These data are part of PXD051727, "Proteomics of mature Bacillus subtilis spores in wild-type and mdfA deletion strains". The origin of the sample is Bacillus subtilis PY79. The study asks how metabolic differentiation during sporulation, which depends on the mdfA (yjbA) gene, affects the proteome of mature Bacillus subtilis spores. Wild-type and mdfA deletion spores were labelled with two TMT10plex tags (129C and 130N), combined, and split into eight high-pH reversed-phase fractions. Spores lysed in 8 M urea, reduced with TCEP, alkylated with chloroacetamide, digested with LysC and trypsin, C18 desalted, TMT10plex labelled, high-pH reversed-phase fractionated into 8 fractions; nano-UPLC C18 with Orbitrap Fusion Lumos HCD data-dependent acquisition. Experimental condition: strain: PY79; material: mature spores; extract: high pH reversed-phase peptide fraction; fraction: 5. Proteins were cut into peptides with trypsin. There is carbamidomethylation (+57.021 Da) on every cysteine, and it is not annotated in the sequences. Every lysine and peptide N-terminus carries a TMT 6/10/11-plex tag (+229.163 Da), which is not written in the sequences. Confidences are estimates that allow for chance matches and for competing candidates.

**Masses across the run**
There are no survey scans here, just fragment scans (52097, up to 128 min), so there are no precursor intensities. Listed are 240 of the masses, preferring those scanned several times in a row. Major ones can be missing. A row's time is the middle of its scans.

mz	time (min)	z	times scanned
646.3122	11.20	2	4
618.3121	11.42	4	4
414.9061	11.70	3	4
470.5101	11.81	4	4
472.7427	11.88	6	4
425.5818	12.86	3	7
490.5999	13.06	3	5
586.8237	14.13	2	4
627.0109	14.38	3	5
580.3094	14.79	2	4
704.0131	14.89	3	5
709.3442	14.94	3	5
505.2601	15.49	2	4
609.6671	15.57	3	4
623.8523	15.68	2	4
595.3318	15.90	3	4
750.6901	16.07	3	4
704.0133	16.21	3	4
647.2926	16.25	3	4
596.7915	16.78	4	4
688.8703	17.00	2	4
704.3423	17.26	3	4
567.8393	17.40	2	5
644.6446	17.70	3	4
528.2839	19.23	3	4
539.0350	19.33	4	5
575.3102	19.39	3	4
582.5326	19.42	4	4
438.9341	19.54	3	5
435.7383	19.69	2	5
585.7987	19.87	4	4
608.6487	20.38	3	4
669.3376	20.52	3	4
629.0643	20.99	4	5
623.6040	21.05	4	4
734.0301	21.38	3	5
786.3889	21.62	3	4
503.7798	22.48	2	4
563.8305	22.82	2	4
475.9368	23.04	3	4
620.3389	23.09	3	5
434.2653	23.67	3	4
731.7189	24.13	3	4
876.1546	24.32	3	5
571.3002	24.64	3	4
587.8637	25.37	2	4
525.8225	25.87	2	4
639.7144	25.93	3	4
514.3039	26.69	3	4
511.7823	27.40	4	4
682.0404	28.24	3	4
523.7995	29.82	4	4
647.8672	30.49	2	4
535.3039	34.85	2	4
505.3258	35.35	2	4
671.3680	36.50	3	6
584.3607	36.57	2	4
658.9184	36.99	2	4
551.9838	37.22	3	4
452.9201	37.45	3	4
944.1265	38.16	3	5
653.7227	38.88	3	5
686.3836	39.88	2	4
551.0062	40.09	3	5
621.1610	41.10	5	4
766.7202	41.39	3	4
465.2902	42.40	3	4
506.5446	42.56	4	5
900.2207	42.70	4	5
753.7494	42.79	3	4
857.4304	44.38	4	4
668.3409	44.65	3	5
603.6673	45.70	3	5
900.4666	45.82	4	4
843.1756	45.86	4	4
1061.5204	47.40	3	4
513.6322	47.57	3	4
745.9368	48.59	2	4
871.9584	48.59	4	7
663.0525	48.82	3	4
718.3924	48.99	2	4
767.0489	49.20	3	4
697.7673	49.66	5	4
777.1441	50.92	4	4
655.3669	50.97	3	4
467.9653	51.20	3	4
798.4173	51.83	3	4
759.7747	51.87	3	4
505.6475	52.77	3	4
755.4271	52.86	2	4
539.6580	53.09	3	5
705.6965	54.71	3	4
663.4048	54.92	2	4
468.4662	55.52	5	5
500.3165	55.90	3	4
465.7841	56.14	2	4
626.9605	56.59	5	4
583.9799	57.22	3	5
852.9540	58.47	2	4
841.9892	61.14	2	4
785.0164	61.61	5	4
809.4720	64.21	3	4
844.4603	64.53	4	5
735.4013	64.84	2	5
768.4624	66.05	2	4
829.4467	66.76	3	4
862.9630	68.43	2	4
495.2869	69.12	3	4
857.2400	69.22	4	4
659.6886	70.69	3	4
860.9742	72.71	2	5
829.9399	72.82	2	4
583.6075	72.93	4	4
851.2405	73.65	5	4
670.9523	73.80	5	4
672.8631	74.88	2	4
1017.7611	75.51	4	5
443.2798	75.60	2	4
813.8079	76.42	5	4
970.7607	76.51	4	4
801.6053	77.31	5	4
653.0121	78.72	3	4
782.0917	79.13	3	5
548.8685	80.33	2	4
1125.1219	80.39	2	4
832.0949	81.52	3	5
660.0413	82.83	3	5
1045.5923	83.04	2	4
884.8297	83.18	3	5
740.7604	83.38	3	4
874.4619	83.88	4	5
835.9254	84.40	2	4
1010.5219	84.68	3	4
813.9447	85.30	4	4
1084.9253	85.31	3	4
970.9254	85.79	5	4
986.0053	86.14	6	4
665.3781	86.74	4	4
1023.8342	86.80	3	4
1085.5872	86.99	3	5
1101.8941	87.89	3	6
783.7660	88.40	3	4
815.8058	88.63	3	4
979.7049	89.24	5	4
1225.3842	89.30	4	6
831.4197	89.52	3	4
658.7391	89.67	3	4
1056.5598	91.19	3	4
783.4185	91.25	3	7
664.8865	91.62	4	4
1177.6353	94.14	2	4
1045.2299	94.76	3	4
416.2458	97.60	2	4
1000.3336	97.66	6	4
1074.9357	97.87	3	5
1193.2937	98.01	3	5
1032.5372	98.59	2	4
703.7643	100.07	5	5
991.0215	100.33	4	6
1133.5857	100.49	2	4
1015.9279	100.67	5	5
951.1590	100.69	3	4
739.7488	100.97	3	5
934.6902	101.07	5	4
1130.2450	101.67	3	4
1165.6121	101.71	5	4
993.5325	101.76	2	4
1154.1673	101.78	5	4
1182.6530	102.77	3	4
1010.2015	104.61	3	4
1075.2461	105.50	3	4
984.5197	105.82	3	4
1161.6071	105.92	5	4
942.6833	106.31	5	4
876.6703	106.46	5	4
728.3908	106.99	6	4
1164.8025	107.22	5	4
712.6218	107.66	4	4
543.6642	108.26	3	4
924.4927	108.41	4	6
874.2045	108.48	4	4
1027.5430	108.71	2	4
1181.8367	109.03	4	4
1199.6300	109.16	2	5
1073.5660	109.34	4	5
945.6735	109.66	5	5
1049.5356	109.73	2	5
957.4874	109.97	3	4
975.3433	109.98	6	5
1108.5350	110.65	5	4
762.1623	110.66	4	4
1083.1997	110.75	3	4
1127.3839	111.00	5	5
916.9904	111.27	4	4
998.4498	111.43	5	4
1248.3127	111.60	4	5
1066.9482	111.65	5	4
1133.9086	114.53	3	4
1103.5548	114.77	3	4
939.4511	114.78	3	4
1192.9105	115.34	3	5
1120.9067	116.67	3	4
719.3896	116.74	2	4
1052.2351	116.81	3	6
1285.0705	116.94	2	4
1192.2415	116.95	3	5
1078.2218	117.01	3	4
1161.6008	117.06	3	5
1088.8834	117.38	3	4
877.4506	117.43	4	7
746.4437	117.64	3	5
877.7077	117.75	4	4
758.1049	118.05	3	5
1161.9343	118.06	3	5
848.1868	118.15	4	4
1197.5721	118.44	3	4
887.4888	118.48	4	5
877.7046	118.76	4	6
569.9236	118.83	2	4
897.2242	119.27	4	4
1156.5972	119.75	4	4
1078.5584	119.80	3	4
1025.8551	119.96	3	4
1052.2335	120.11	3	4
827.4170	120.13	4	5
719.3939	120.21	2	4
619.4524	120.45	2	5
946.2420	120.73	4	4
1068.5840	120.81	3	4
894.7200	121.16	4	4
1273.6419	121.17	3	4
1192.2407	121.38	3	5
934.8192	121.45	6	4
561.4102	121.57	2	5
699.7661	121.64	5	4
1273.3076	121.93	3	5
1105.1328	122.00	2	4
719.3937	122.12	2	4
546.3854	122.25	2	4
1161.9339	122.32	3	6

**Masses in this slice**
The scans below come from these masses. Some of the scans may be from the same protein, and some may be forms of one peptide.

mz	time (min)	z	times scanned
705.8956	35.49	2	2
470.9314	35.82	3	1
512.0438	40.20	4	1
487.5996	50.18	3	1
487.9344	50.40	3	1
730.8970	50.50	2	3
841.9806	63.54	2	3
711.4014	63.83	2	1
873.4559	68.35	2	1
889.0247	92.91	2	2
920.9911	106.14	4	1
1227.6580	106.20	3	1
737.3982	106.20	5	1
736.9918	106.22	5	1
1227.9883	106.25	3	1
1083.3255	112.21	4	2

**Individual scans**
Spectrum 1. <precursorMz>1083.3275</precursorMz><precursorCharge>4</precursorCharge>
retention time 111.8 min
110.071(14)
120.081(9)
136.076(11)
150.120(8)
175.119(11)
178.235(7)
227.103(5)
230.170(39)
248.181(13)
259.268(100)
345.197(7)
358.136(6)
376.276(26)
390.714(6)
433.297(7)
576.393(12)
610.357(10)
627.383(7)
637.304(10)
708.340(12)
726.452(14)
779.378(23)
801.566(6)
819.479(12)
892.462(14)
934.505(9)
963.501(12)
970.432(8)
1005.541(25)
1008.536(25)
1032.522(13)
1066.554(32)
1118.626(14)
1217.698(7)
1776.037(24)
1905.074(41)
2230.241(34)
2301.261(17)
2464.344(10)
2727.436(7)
Identified fragments: 1905.074 [b14], 230.170 [whole tag], 2230.241 [b17], 376.276 [y1], 1008.536 [y22^3], 1005.541 [y7], 1776.037 [b13], 779.378 [b5], 2301.261 [b18], 110.071 [immonium H], 1118.626 [y8], 892.462 [b6], 1032.522 [b8-H2O], 576.393 [y3], 963.501 [b7], 819.479 [y5], 708.340 [b4], 136.076 [immonium Y], 2464.344 [b19], 637.304 [b3], 120.081 [immonium F], 934.505 [y6], 345.197 [b1], 1217.698 [y9], 227.103 [internal EP]
Candidates, best first:
* DYEAALASLAALKEPIDAYFDHTM(ox)VIADNESLK at M+2 - 98%
From: Glycine--tRNA ligase beta subunit (glyS, P54381)

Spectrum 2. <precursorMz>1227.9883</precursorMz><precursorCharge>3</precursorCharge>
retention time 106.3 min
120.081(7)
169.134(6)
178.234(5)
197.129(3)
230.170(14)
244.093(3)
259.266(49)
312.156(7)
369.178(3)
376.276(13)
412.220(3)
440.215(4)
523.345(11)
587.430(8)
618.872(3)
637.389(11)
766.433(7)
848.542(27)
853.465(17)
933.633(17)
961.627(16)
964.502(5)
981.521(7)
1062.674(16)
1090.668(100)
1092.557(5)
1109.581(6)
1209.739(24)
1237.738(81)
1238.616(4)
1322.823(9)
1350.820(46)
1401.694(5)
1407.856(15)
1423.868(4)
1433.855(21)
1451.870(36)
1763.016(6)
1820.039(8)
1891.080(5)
Identified fragments: 1090.668 [b5], 1237.738 [b6], 1350.820 [b7], 1451.870 [b8], 848.542 [b3], 1209.739 [a6], 1433.855 [b8-H2O], 853.465 [y5], 933.633 [a4], 1062.674 [a5], 961.627 [b4], 230.170 [whole tag], 376.276 [y1], 523.345 [y2], 637.389 [y3], 1322.823 [a7], 587.430 [b1], 1820.039 [b12], 981.521 [y6], 312.156 [internal PVD], 120.081 [immonium F], 766.433 [y4], 1763.016 [b11], 169.134 [internal PV-CO], 1109.581 [y7], 1891.080 [b13], 1092.557 [y7-NH3], 1401.694 [y9], 964.502 [y6-NH3], 1423.868 [a8], 1238.616 [y8], 440.215 [internal PVDGA], 369.178 [internal PVDG], 244.093 [internal EN], 197.129 [internal PV]
Candidates, best first:
* KFNIEFITPVDGAFLEYEQQSENFK at M+1 - 99%
From: DNA-directed RNA polymerase subunit epsilon (rpoY, O31718)

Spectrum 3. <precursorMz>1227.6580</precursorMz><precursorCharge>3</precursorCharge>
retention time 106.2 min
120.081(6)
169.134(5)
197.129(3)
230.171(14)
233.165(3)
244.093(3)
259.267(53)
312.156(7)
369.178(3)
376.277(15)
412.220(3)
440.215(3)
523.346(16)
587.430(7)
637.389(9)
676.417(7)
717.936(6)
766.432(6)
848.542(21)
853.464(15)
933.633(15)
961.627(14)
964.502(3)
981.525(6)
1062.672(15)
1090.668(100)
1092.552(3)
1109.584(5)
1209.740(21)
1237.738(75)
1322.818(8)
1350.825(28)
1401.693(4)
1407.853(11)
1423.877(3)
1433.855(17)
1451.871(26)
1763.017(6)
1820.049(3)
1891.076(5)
Identified fragments: 1090.668 [b5], 1237.738 [b6], 1350.825 [b7], 1451.871 [b8], 848.542 [b3], 1209.740 [a6], 1433.855 [b8-H2O], 523.346 [y2], 376.277 [y1], 1062.672 [a5], 933.633 [a4], 853.464 [y5], 961.627 [b4], 230.171 [whole tag], 637.389 [y3], 312.156 [internal PVD], 587.430 [b1], 766.432 [y4], 981.525 [y6], 120.081 [immonium F], 1763.017 [b11], 1891.076 [b13], 1109.584 [y7], 169.134 [internal PV-CO], 1401.693 [y9], 1092.552 [y7-NH3], 964.502 [y6-NH3], 369.178 [internal PVDG], 1820.049 [b12], 244.093 [internal EN], 440.215 [internal PVDGA], 1423.877 [a8], 197.129 [internal PV]
Candidates, best first:
* KFNIEFITPVDGAFLEYEQQSENFK - 99%
From: DNA-directed RNA polymerase subunit epsilon (rpoY, O31718)

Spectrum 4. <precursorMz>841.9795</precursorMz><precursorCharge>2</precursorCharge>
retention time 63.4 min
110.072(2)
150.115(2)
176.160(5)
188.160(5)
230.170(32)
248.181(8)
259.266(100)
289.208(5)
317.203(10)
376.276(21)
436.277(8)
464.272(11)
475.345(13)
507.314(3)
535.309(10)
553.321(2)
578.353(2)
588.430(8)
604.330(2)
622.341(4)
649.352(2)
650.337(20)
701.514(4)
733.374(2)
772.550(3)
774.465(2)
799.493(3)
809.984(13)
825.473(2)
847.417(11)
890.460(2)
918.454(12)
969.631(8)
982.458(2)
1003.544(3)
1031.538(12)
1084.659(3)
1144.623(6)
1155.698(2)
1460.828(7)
Identified fragments: 230.170 [whole tag], 376.276 [y1], 650.337 [b4], 809.984 [p-CH4SO^2], 475.345 [y2], 1031.538 [b8-CH4SO], 918.454 [b7-CH4SO], 847.417 [b6-CH4SO], 464.272 [b2], 317.203 [b1], 535.309 [b3], 588.430 [y3], 969.631 [y7-CH4SO], 436.277 [a2], 1144.623 [b9-CH4SO], 289.208 [a1], 622.341 [a4], 701.514 [y4], 507.314 [a3], 772.550 [y5], 1084.659 [y8-CH4SO], 733.374 [b5-CH4SO], 1155.698 [y9-CH4SO], 982.458 [b7]
Candidates, best first:
* SFAN(deam)M(ox)NALIVK - 80%
* SFANM(ox)N(deam)ALIVK - 15%
Positional isomers that this scan does not fully resolve.
From: Glycine--tRNA ligase beta subunit (glyS, P54381)

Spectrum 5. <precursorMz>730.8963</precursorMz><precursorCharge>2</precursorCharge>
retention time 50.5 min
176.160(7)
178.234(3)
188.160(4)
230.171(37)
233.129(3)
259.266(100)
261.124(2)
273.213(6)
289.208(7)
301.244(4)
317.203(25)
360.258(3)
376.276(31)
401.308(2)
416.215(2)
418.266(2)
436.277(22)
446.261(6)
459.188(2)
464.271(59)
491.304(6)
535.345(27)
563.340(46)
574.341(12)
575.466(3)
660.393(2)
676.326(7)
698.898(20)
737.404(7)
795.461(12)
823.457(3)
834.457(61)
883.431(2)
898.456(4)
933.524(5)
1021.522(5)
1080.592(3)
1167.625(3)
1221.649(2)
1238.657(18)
Identified fragments: 834.457 [y5-CH4SO], 464.271 [b2], 563.340 [b3], 230.171 [whole tag], 376.276 [y1], 535.345 [a3], 317.203 [b1], 436.277 [a2], 698.898 [p-CH4SO^2], 574.341 [y3-CH4SO], 795.461 [a5], 289.208 [a1], 737.404 [y4-CH4SO], 491.304 [y2], 446.261 [b2-H2O], 1021.522 [b7-CH4SO], 933.524 [y6-CH4SO], 898.456 [y5], 1080.592 [y7-CH4SO], 823.457 [b5], 233.129 [internal PY-CO], 261.124 [internal PY], 660.393 [b4]
Candidates, best first:
* SFVPYM(ox)DK - 99%
From: ATP synthase gamma chain (atpG, P37810)

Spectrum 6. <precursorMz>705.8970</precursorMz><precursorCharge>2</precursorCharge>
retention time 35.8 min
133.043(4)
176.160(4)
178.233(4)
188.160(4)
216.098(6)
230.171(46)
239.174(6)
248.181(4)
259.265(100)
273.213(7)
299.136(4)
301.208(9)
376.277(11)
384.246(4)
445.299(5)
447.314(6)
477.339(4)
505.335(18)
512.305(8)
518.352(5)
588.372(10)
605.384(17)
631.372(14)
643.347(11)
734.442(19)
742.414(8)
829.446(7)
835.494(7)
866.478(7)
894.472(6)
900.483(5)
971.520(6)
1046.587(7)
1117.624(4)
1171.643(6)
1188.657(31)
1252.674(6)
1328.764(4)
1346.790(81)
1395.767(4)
Identified fragments: 230.171 [whole tag], 605.384 [y4], 376.277 [y1], 643.347 [b4-CH4SO], 301.208 [b1], 742.414 [b5-CH4SO], 512.305 [b3-CH4SO], 273.213 [a1], 829.446 [b6-CH4SO], 835.494 [y6], 1046.587 [y8-CH4SO], 447.314 [y2], 971.520 [b8-CH4SO], 900.483 [b7-CH4SO], 518.352 [y3], 384.246 [b2-CH4SO]
Candidates, best first:
* AM(ox)QMVSAAK - 85%
From: ATP synthase gamma chain (atpG, P37810)

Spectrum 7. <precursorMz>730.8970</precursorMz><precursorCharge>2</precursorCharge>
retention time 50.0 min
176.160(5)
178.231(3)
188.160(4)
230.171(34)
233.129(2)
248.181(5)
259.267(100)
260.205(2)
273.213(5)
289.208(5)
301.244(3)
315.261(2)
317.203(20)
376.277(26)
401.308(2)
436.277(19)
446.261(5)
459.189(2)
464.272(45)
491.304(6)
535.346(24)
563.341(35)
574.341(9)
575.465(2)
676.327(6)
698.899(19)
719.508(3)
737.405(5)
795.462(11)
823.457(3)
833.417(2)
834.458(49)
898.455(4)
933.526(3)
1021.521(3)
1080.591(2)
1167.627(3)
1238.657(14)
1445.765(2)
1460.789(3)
Same precursor as scan 5. The peaks in common include scan 5's b1, b2, b3, b5, y1, y2 and y5.
Identified fragments: 834.458 [y5-CH4SO], 464.272 [b2], 563.341 [b3], 230.171 [whole tag], 376.277 [y1], 535.346 [a3], 317.203 [b1], 698.899 [p-CH4SO^2], 436.277 [a2], 795.462 [a5], 574.341 [y3-CH4SO], 491.304 [y2], 289.208 [a1], 446.261 [b2-H2O], 737.405 [y4-CH4SO], 898.455 [y5], 933.526 [y6-CH4SO], 1021.521 [b7-CH4SO], 1460.789 [p], 823.457 [b5], 1080.591 [y7-CH4SO]
Candidates, best first:
* SFVPYM(ox)DK - 99%
From: ATP synthase gamma chain (atpG, P37810)

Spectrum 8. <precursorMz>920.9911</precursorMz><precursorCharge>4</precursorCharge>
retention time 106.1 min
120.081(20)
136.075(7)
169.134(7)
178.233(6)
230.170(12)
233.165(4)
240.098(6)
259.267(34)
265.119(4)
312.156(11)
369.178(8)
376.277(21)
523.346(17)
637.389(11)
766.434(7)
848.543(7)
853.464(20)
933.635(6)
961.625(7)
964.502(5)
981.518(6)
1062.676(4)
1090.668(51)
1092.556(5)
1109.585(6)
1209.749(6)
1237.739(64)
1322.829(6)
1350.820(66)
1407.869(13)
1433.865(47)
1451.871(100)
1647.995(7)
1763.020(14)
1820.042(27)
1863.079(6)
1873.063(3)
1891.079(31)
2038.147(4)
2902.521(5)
The same neutral mass as scan 3, at another charge and at about the same time. The peaks in common include scan 3's b13, y1, y2, y3, y4, y5, y6 and y7.
Identified fragments: 1451.871 [b8], 1350.820 [b7], 1237.739 [b6], 1090.668 [b5], 1433.865 [b8-H2O], 1891.079 [b13], 1820.042 [b12], 376.277 [y1], 120.081 [immonium F], 853.464 [y5], 523.346 [y2], 1763.020 [b11], 230.170 [whole tag], 637.389 [y3], 312.156 [internal PVD], 369.178 [internal PVDG], 136.075 [immonium Y], 766.434 [y4], 961.625 [b4], 1647.995 [b10], 848.543 [b3], 1322.829 [a7], 1109.585 [y7], 1209.749 [a6], 981.518 [y6], 1863.079 [a13], 933.635 [a4], 1092.556 [y7-NH3], 964.502 [y6-NH3], 1062.676 [a5], 2038.147 [b14], 1873.063 [b13-H2O]
Candidates, best first:
* KFNIEFITPVDGAFLEYEQQSENFK - 99%
From: DNA-directed RNA polymerase subunit epsilon (rpoY, O31718)

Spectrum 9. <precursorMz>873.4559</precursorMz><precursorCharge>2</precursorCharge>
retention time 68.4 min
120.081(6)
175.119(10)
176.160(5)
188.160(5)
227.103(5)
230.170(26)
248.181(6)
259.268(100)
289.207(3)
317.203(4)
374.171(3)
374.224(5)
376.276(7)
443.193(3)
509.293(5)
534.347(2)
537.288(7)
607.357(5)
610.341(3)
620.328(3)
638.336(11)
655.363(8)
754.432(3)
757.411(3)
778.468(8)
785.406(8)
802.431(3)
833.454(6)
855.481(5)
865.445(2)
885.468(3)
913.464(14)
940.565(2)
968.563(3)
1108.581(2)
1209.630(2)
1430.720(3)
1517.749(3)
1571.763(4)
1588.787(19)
Identified fragments: 230.170 [whole tag], 913.464 [b6], 638.336 [b4], 175.119 [y1], 785.406 [b5], 537.288 [b3], 833.454 [y7], 120.081 [immonium F], 509.293 [a3], 607.357 [y5], 374.224 [b2], 317.203 [b1], 885.468 [a6], 757.411 [a5], 374.171 [internal PEF], 610.341 [a4], 620.328 [b4-H2O], 289.207 [a1], 1209.630 [y10], 1108.581 [y9]
Candidates, best first:
* SGYTFQPEFSVVR - 99%
From: Uncharacterized protein YbxH (ybxH, P54426)

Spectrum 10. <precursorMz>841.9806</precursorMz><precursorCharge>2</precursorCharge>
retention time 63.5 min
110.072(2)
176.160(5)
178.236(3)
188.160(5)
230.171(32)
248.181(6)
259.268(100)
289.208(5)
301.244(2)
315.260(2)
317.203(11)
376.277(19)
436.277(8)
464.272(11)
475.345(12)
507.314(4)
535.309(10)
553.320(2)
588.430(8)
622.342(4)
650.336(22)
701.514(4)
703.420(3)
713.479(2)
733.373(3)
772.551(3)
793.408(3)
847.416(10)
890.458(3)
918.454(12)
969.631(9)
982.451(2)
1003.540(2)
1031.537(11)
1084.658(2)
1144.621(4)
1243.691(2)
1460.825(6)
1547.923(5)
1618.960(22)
Identified fragments: 230.171 [whole tag], 650.336 [b4], 376.277 [y1], 475.345 [y2], 918.454 [b7-CH4SO], 464.272 [b2], 317.203 [b1], 1031.537 [b8-CH4SO], 847.416 [b6-CH4SO], 535.309 [b3], 969.631 [y7-CH4SO], 588.430 [y3], 436.277 [a2], 289.208 [a1], 622.342 [a4], 701.514 [y4], 507.314 [a3], 1144.621 [b9-CH4SO], 772.551 [y5], 733.373 [b5-CH4SO], 1084.658 [y8-CH4SO], 982.451 [b7], 1243.691 [b10-CH4SO]
Candidates, best first:
* SFAN(deam)M(ox)NALIVK - 98%
From: Glycine--tRNA ligase beta subunit (glyS, P54381)

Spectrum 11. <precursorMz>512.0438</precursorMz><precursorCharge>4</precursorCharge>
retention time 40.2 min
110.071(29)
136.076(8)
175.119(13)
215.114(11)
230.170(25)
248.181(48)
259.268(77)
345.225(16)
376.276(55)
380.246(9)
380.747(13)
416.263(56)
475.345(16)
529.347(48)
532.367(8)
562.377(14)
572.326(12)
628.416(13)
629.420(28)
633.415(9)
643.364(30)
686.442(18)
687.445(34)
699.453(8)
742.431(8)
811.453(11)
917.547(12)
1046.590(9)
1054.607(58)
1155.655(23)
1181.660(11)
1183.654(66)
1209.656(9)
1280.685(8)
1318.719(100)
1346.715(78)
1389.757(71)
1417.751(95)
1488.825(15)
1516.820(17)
Identified fragments: 1318.719 [a7], 1417.751 [b8], 1346.715 [b7], 1389.757 [a8], 1183.654 [b6], 1054.607 [b5], 416.263 [y4], 529.347 [y5], 110.071 [immonium H], 230.170 [whole tag], 1155.655 [a6], 1516.820 [b9], 345.225 [y3], 1488.825 [a9], 628.416 [y6], 175.119 [y1], 215.114 [y2-NH3], 136.076 [immonium Y], 699.453 [y7]
Candidates, best first:
* HQSKDEYAVIAIGR - 99%
From: ATP synthase gamma chain (atpG, P37810)

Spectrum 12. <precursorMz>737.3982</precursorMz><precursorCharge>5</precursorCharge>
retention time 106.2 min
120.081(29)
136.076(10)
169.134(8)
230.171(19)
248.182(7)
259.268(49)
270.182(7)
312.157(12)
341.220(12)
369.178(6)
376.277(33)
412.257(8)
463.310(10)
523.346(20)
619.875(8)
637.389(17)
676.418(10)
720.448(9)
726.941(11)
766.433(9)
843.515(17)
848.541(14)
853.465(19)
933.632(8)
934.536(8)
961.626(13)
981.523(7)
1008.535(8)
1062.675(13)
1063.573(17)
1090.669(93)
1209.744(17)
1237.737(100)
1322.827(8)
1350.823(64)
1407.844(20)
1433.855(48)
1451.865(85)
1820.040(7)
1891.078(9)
Identified fragments: 1237.737 [b6], 1090.669 [b5], 1451.865 [b8], 1350.823 [b7], 1433.855 [b8-H2O], 376.277 [y1], 120.081 [immonium F], 523.346 [y2], 853.465 [y5], 230.171 [whole tag], 1209.744 [a6], 637.389 [y3], 848.541 [b3], 961.626 [b4], 1062.675 [a5], 312.157 [internal PVD], 136.076 [immonium Y], 766.433 [y4], 1891.078 [b13], 933.632 [a4], 1322.827 [a7], 1820.040 [b12], 981.523 [y6], 369.178 [internal PVDG]
Candidates, best first:
* KFNIEFITPVDGAFLEYEQQSENFK at M+2 - 98%
From: DNA-directed RNA polymerase subunit epsilon (rpoY, O31718)

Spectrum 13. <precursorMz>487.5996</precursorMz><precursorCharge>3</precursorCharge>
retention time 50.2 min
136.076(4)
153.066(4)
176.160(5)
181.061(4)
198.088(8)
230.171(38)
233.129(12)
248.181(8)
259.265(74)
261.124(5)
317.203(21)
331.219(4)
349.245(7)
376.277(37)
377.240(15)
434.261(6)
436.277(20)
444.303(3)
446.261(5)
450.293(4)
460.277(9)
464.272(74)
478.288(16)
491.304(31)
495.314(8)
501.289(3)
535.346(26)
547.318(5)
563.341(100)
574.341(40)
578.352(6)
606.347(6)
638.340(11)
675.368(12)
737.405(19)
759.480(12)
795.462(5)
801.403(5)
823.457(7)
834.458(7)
The same neutral mass as scan 5, in a different charge state and at about the same time. Recurring here: scan 5's b1, b2, b3, b5, y1 and y2.
Identified fragments: 563.341 [b3], 464.272 [b2], 574.341 [y3-CH4SO], 230.171 [whole tag], 376.277 [y1], 491.304 [y2], 535.346 [a3], 317.203 [b1], 436.277 [a2], 737.405 [y4-CH4SO], 233.129 [internal PY-CO], 638.340 [y3], 834.458 [y5-CH4SO], 823.457 [b5], 801.403 [y4], 795.462 [a5], 446.261 [b2-H2O], 261.124 [internal PY], 136.076 [immonium Y]
Candidates, best first:
* SFVPYM(ox)DK - 99%
From: ATP synthase gamma chain (atpG, P37810)

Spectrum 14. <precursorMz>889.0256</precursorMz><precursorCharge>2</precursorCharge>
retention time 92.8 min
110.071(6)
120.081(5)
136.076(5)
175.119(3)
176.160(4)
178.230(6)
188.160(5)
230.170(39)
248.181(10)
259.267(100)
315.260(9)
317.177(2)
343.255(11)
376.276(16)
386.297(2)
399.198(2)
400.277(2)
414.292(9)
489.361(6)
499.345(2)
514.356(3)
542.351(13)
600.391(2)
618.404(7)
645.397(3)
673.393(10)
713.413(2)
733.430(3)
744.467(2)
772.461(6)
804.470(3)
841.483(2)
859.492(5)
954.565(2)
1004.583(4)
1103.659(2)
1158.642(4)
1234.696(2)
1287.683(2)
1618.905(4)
Identified fragments: 230.170 [whole tag], 376.276 [y1], 542.351 [b3], 343.255 [b1], 673.393 [b4], 414.292 [b2], 315.260 [a1], 618.404 [y3], 489.361 [y2], 772.461 [b5], 859.492 [b6], 1004.583 [y7], 1158.642 [b9], 514.356 [a3], 645.397 [a4], 804.470 [y5], 733.430 [y4], 841.483 [b6-H2O], 386.297 [a2], 600.391 [y3-H2O], 1234.696 [y9], 1103.659 [y8], 744.467 [a5], 1287.683 [b10], 954.565 [b7-H2O]
Candidates, best first:
* LAQMVSLADEIK at M+1 - 99%
From: Glycine--tRNA ligase beta subunit (glyS, P54381)

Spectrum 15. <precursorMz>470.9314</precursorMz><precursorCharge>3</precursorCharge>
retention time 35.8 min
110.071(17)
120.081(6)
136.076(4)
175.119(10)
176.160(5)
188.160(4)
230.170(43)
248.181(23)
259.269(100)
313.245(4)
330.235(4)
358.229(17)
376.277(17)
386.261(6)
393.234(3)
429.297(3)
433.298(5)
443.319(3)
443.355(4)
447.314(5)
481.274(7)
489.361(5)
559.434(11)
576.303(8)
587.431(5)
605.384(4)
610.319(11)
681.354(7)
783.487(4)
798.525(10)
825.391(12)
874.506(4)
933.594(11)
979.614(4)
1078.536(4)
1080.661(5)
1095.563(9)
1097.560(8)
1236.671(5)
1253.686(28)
The same neutral mass as scan 6, in a different charge state and at about the same time. Shared peaks include scan 6's y1, y2 and y4.
Identified fragments: 230.170 [whole tag], 376.277 [y1], 576.303 [b3], 447.314 [y2], 605.384 [y4]
Candidates, best first:
* AM(ox)QMVSAAK - 90%
From: ATP synthase gamma chain (atpG, P37810)

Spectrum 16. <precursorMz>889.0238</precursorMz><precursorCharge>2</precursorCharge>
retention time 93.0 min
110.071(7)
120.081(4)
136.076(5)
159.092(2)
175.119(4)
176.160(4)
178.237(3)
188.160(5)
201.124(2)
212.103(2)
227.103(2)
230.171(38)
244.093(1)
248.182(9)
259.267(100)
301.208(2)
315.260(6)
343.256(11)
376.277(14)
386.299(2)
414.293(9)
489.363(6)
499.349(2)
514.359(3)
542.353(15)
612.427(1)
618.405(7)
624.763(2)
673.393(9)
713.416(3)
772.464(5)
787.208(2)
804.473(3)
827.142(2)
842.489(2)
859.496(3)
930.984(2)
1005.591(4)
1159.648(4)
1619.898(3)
Identified fragments: 230.171 [whole tag], 542.353 [b3], 376.277 [y1], 343.256 [b1], 414.293 [b2], 673.393 [b4], 618.405 [y3], 315.260 [a1], 489.363 [y2], 772.464 [b5], 859.496 [b6], 514.359 [a3], 804.473 [y5], 386.299 [a2]
Candidates, best first:
* LAQMVSLADEIK at M+1 - 99%
From: Glycine--tRNA ligase beta subunit (glyS, P54381)

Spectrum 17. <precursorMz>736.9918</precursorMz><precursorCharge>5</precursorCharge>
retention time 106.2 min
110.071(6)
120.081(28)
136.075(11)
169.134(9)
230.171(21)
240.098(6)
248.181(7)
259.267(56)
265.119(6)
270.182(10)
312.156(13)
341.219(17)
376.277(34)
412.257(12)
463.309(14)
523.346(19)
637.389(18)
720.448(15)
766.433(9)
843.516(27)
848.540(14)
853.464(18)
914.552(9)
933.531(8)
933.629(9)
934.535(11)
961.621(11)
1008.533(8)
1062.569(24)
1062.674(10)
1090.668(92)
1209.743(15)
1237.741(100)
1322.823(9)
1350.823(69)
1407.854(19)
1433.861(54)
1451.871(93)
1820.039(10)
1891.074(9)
The same neutral mass as scan 8, at another charge and at about the same time. The peaks in common include scan 8's b8, b12, b13, y1, y2, y3, y4 and y5.
Identified fragments: 1237.741 [b6], 1451.871 [b8], 1090.668 [b5], 1350.823 [b7], 1433.861 [b8-H2O], 376.277 [y1], 120.081 [immonium F], 230.171 [whole tag], 523.346 [y2], 637.389 [y3], 853.464 [y5], 1209.743 [a6], 848.540 [b3], 312.156 [internal PVD], 961.621 [b4], 136.075 [immonium Y], 1062.674 [a5], 1820.039 [b12], 1891.074 [b13], 1322.823 [a7], 933.629 [a4], 766.433 [y4]
Candidates, best first:
* KFNIEFITPVDGAFLEYEQQSENFK - 99%
From: DNA-directed RNA polymerase subunit epsilon (rpoY, O31718)

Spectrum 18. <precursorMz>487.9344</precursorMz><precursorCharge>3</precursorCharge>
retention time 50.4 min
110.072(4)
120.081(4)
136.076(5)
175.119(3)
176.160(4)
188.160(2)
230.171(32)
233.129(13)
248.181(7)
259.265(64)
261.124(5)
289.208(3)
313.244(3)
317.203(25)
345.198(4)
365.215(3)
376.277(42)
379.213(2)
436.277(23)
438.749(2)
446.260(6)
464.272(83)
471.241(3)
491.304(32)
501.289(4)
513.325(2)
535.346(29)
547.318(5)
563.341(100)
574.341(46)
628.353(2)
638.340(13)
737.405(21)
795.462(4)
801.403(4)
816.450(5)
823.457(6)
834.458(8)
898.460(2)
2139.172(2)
Identified fragments: 563.341 [b3], 464.272 [b2], 574.341 [y3-CH4SO], 376.277 [y1], 491.304 [y2], 230.171 [whole tag], 535.346 [a3], 317.203 [b1], 436.277 [a2], 737.405 [y4-CH4SO], 233.129 [internal PY-CO], 638.340 [y3], 834.458 [y5-CH4SO], 446.260 [b2-H2O], 823.457 [b5], 136.076 [immonium Y], 261.124 [internal PY], 801.403 [y4], 795.462 [a5], 120.081 [immonium F], 289.208 [a1], 898.460 [y5]
Candidates, best first:
* SFVPYM(ox)DK at M+1 - 99%
From: ATP synthase gamma chain (atpG, P37810)

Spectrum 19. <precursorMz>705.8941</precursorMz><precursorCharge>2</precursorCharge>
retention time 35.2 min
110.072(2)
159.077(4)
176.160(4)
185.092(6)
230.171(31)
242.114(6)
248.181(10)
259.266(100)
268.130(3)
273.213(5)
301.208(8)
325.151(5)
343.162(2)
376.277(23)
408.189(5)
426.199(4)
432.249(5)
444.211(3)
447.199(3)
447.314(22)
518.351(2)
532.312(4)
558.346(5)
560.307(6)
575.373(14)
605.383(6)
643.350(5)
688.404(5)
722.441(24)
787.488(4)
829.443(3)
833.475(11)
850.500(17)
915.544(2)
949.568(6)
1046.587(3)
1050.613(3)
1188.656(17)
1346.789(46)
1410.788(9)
Same neutral mass as scan 15, at another charge. A modification may sit on another residue here, which would move the fragments between the two sites. The peaks in common include scan 15's y1, y2 and y4.
Identified fragments: 230.171 [whole tag], 376.277 [y1], 447.314 [y2], 833.475 [y6-H2O], 1410.788 [p], 301.208 [b1], 560.307 [b3], 605.383 [y4], 432.249 [b2], 273.213 [a1], 787.488 [y6-CH4SO], 532.312 [a3], 829.443 [b6-CH4SO], 1046.587 [y8-CH4SO], 915.544 [y7-CH4SO], 518.351 [y3]
Candidates, best first:
* AMQM(ox)VSAAK - 99%
From: ATP synthase gamma chain (atpG, P37810)

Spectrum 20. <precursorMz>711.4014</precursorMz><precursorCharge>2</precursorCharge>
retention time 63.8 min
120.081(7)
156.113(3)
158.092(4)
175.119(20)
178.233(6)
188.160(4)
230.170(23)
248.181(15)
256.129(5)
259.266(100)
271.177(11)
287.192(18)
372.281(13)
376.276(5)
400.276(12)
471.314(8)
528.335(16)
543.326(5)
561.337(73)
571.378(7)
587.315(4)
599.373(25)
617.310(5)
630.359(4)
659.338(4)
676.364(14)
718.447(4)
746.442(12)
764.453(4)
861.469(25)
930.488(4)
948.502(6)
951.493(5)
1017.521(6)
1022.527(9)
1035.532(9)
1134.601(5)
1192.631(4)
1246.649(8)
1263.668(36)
Identified fragments: 561.337 [y5], 861.469 [b7], 599.373 [b5], 230.170 [whole tag], 175.119 [y1], 287.192 [b1], 528.335 [b4], 676.364 [y6], 372.281 [a2], 400.276 [b2], 746.442 [b6], 271.177 [y2-NH3], 1035.532 [b9], 1022.527 [y10], 471.314 [b3], 571.378 [a5], 120.081 [immonium F], 948.502 [b8], 1017.521 [b9-H2O], 1134.601 [b10], 951.493 [y9], 543.326 [y5-H2O], 718.447 [a6], 659.338 [y6-NH3], 158.092 [y1-NH3], 930.488 [b8-H2O]
Candidates, best first:
* GLAGAFN(deam)SSVLR - 99%
From: ATP synthase gamma chain (atpG, P37810)

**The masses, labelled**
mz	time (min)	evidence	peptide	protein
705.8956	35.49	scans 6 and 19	AMQM(ox)VSAAK	atpG
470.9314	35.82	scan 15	AM(ox)QMVSAAK	atpG
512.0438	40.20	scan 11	HQSKDEYAVIAIGR	atpG
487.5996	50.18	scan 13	SFVPYM(ox)DK	atpG
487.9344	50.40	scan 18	SFVPYM(ox)DK at M+1	atpG
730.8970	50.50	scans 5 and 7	SFVPYM(ox)DK	atpG
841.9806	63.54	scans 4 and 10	SFAN(deam)M(ox)NALIVK	glyS
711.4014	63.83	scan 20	GLAGAFN(deam)SSVLR	atpG
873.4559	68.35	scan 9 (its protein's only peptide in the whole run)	SGYTFQPEFSVVR	ybxH (rests on one peptide)
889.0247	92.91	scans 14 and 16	LAQMVSLADEIK at M+1	glyS
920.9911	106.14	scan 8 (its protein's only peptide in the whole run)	KFNIEFITPVDGAFLEYEQQSENFK	rpoY (rests on one peptide)
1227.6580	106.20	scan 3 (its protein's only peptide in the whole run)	KFNIEFITPVDGAFLEYEQQSENFK	rpoY (rests on one peptide)
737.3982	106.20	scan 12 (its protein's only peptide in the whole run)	KFNIEFITPVDGAFLEYEQQSENFK at M+2	rpoY (rests on one peptide)
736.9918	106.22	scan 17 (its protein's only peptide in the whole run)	KFNIEFITPVDGAFLEYEQQSENFK	rpoY (rests on one peptide)
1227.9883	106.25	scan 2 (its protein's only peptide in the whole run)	KFNIEFITPVDGAFLEYEQQSENFK at M+1	rpoY (rests on one peptide)
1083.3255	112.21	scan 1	DYEAALASLAALKEPIDAYFDHTM(ox)VIADNESLK at M+2	glyS

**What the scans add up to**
- Scans 1, 4, 10, 14 and 16: 3 peptides of Glycine--tRNA ligase beta subunit (glyS, P54381). These scans cover residues 621-653 and 657-679 of its 679 residues.
- Scans 5, 6, 7, 11, 13, 15, 18, 19 and 20: 4 peptides of ATP synthase gamma chain (atpG, P37810). These scans cover residues 23-31, 41-48, 86-97 and 107-120 of its 287 residues.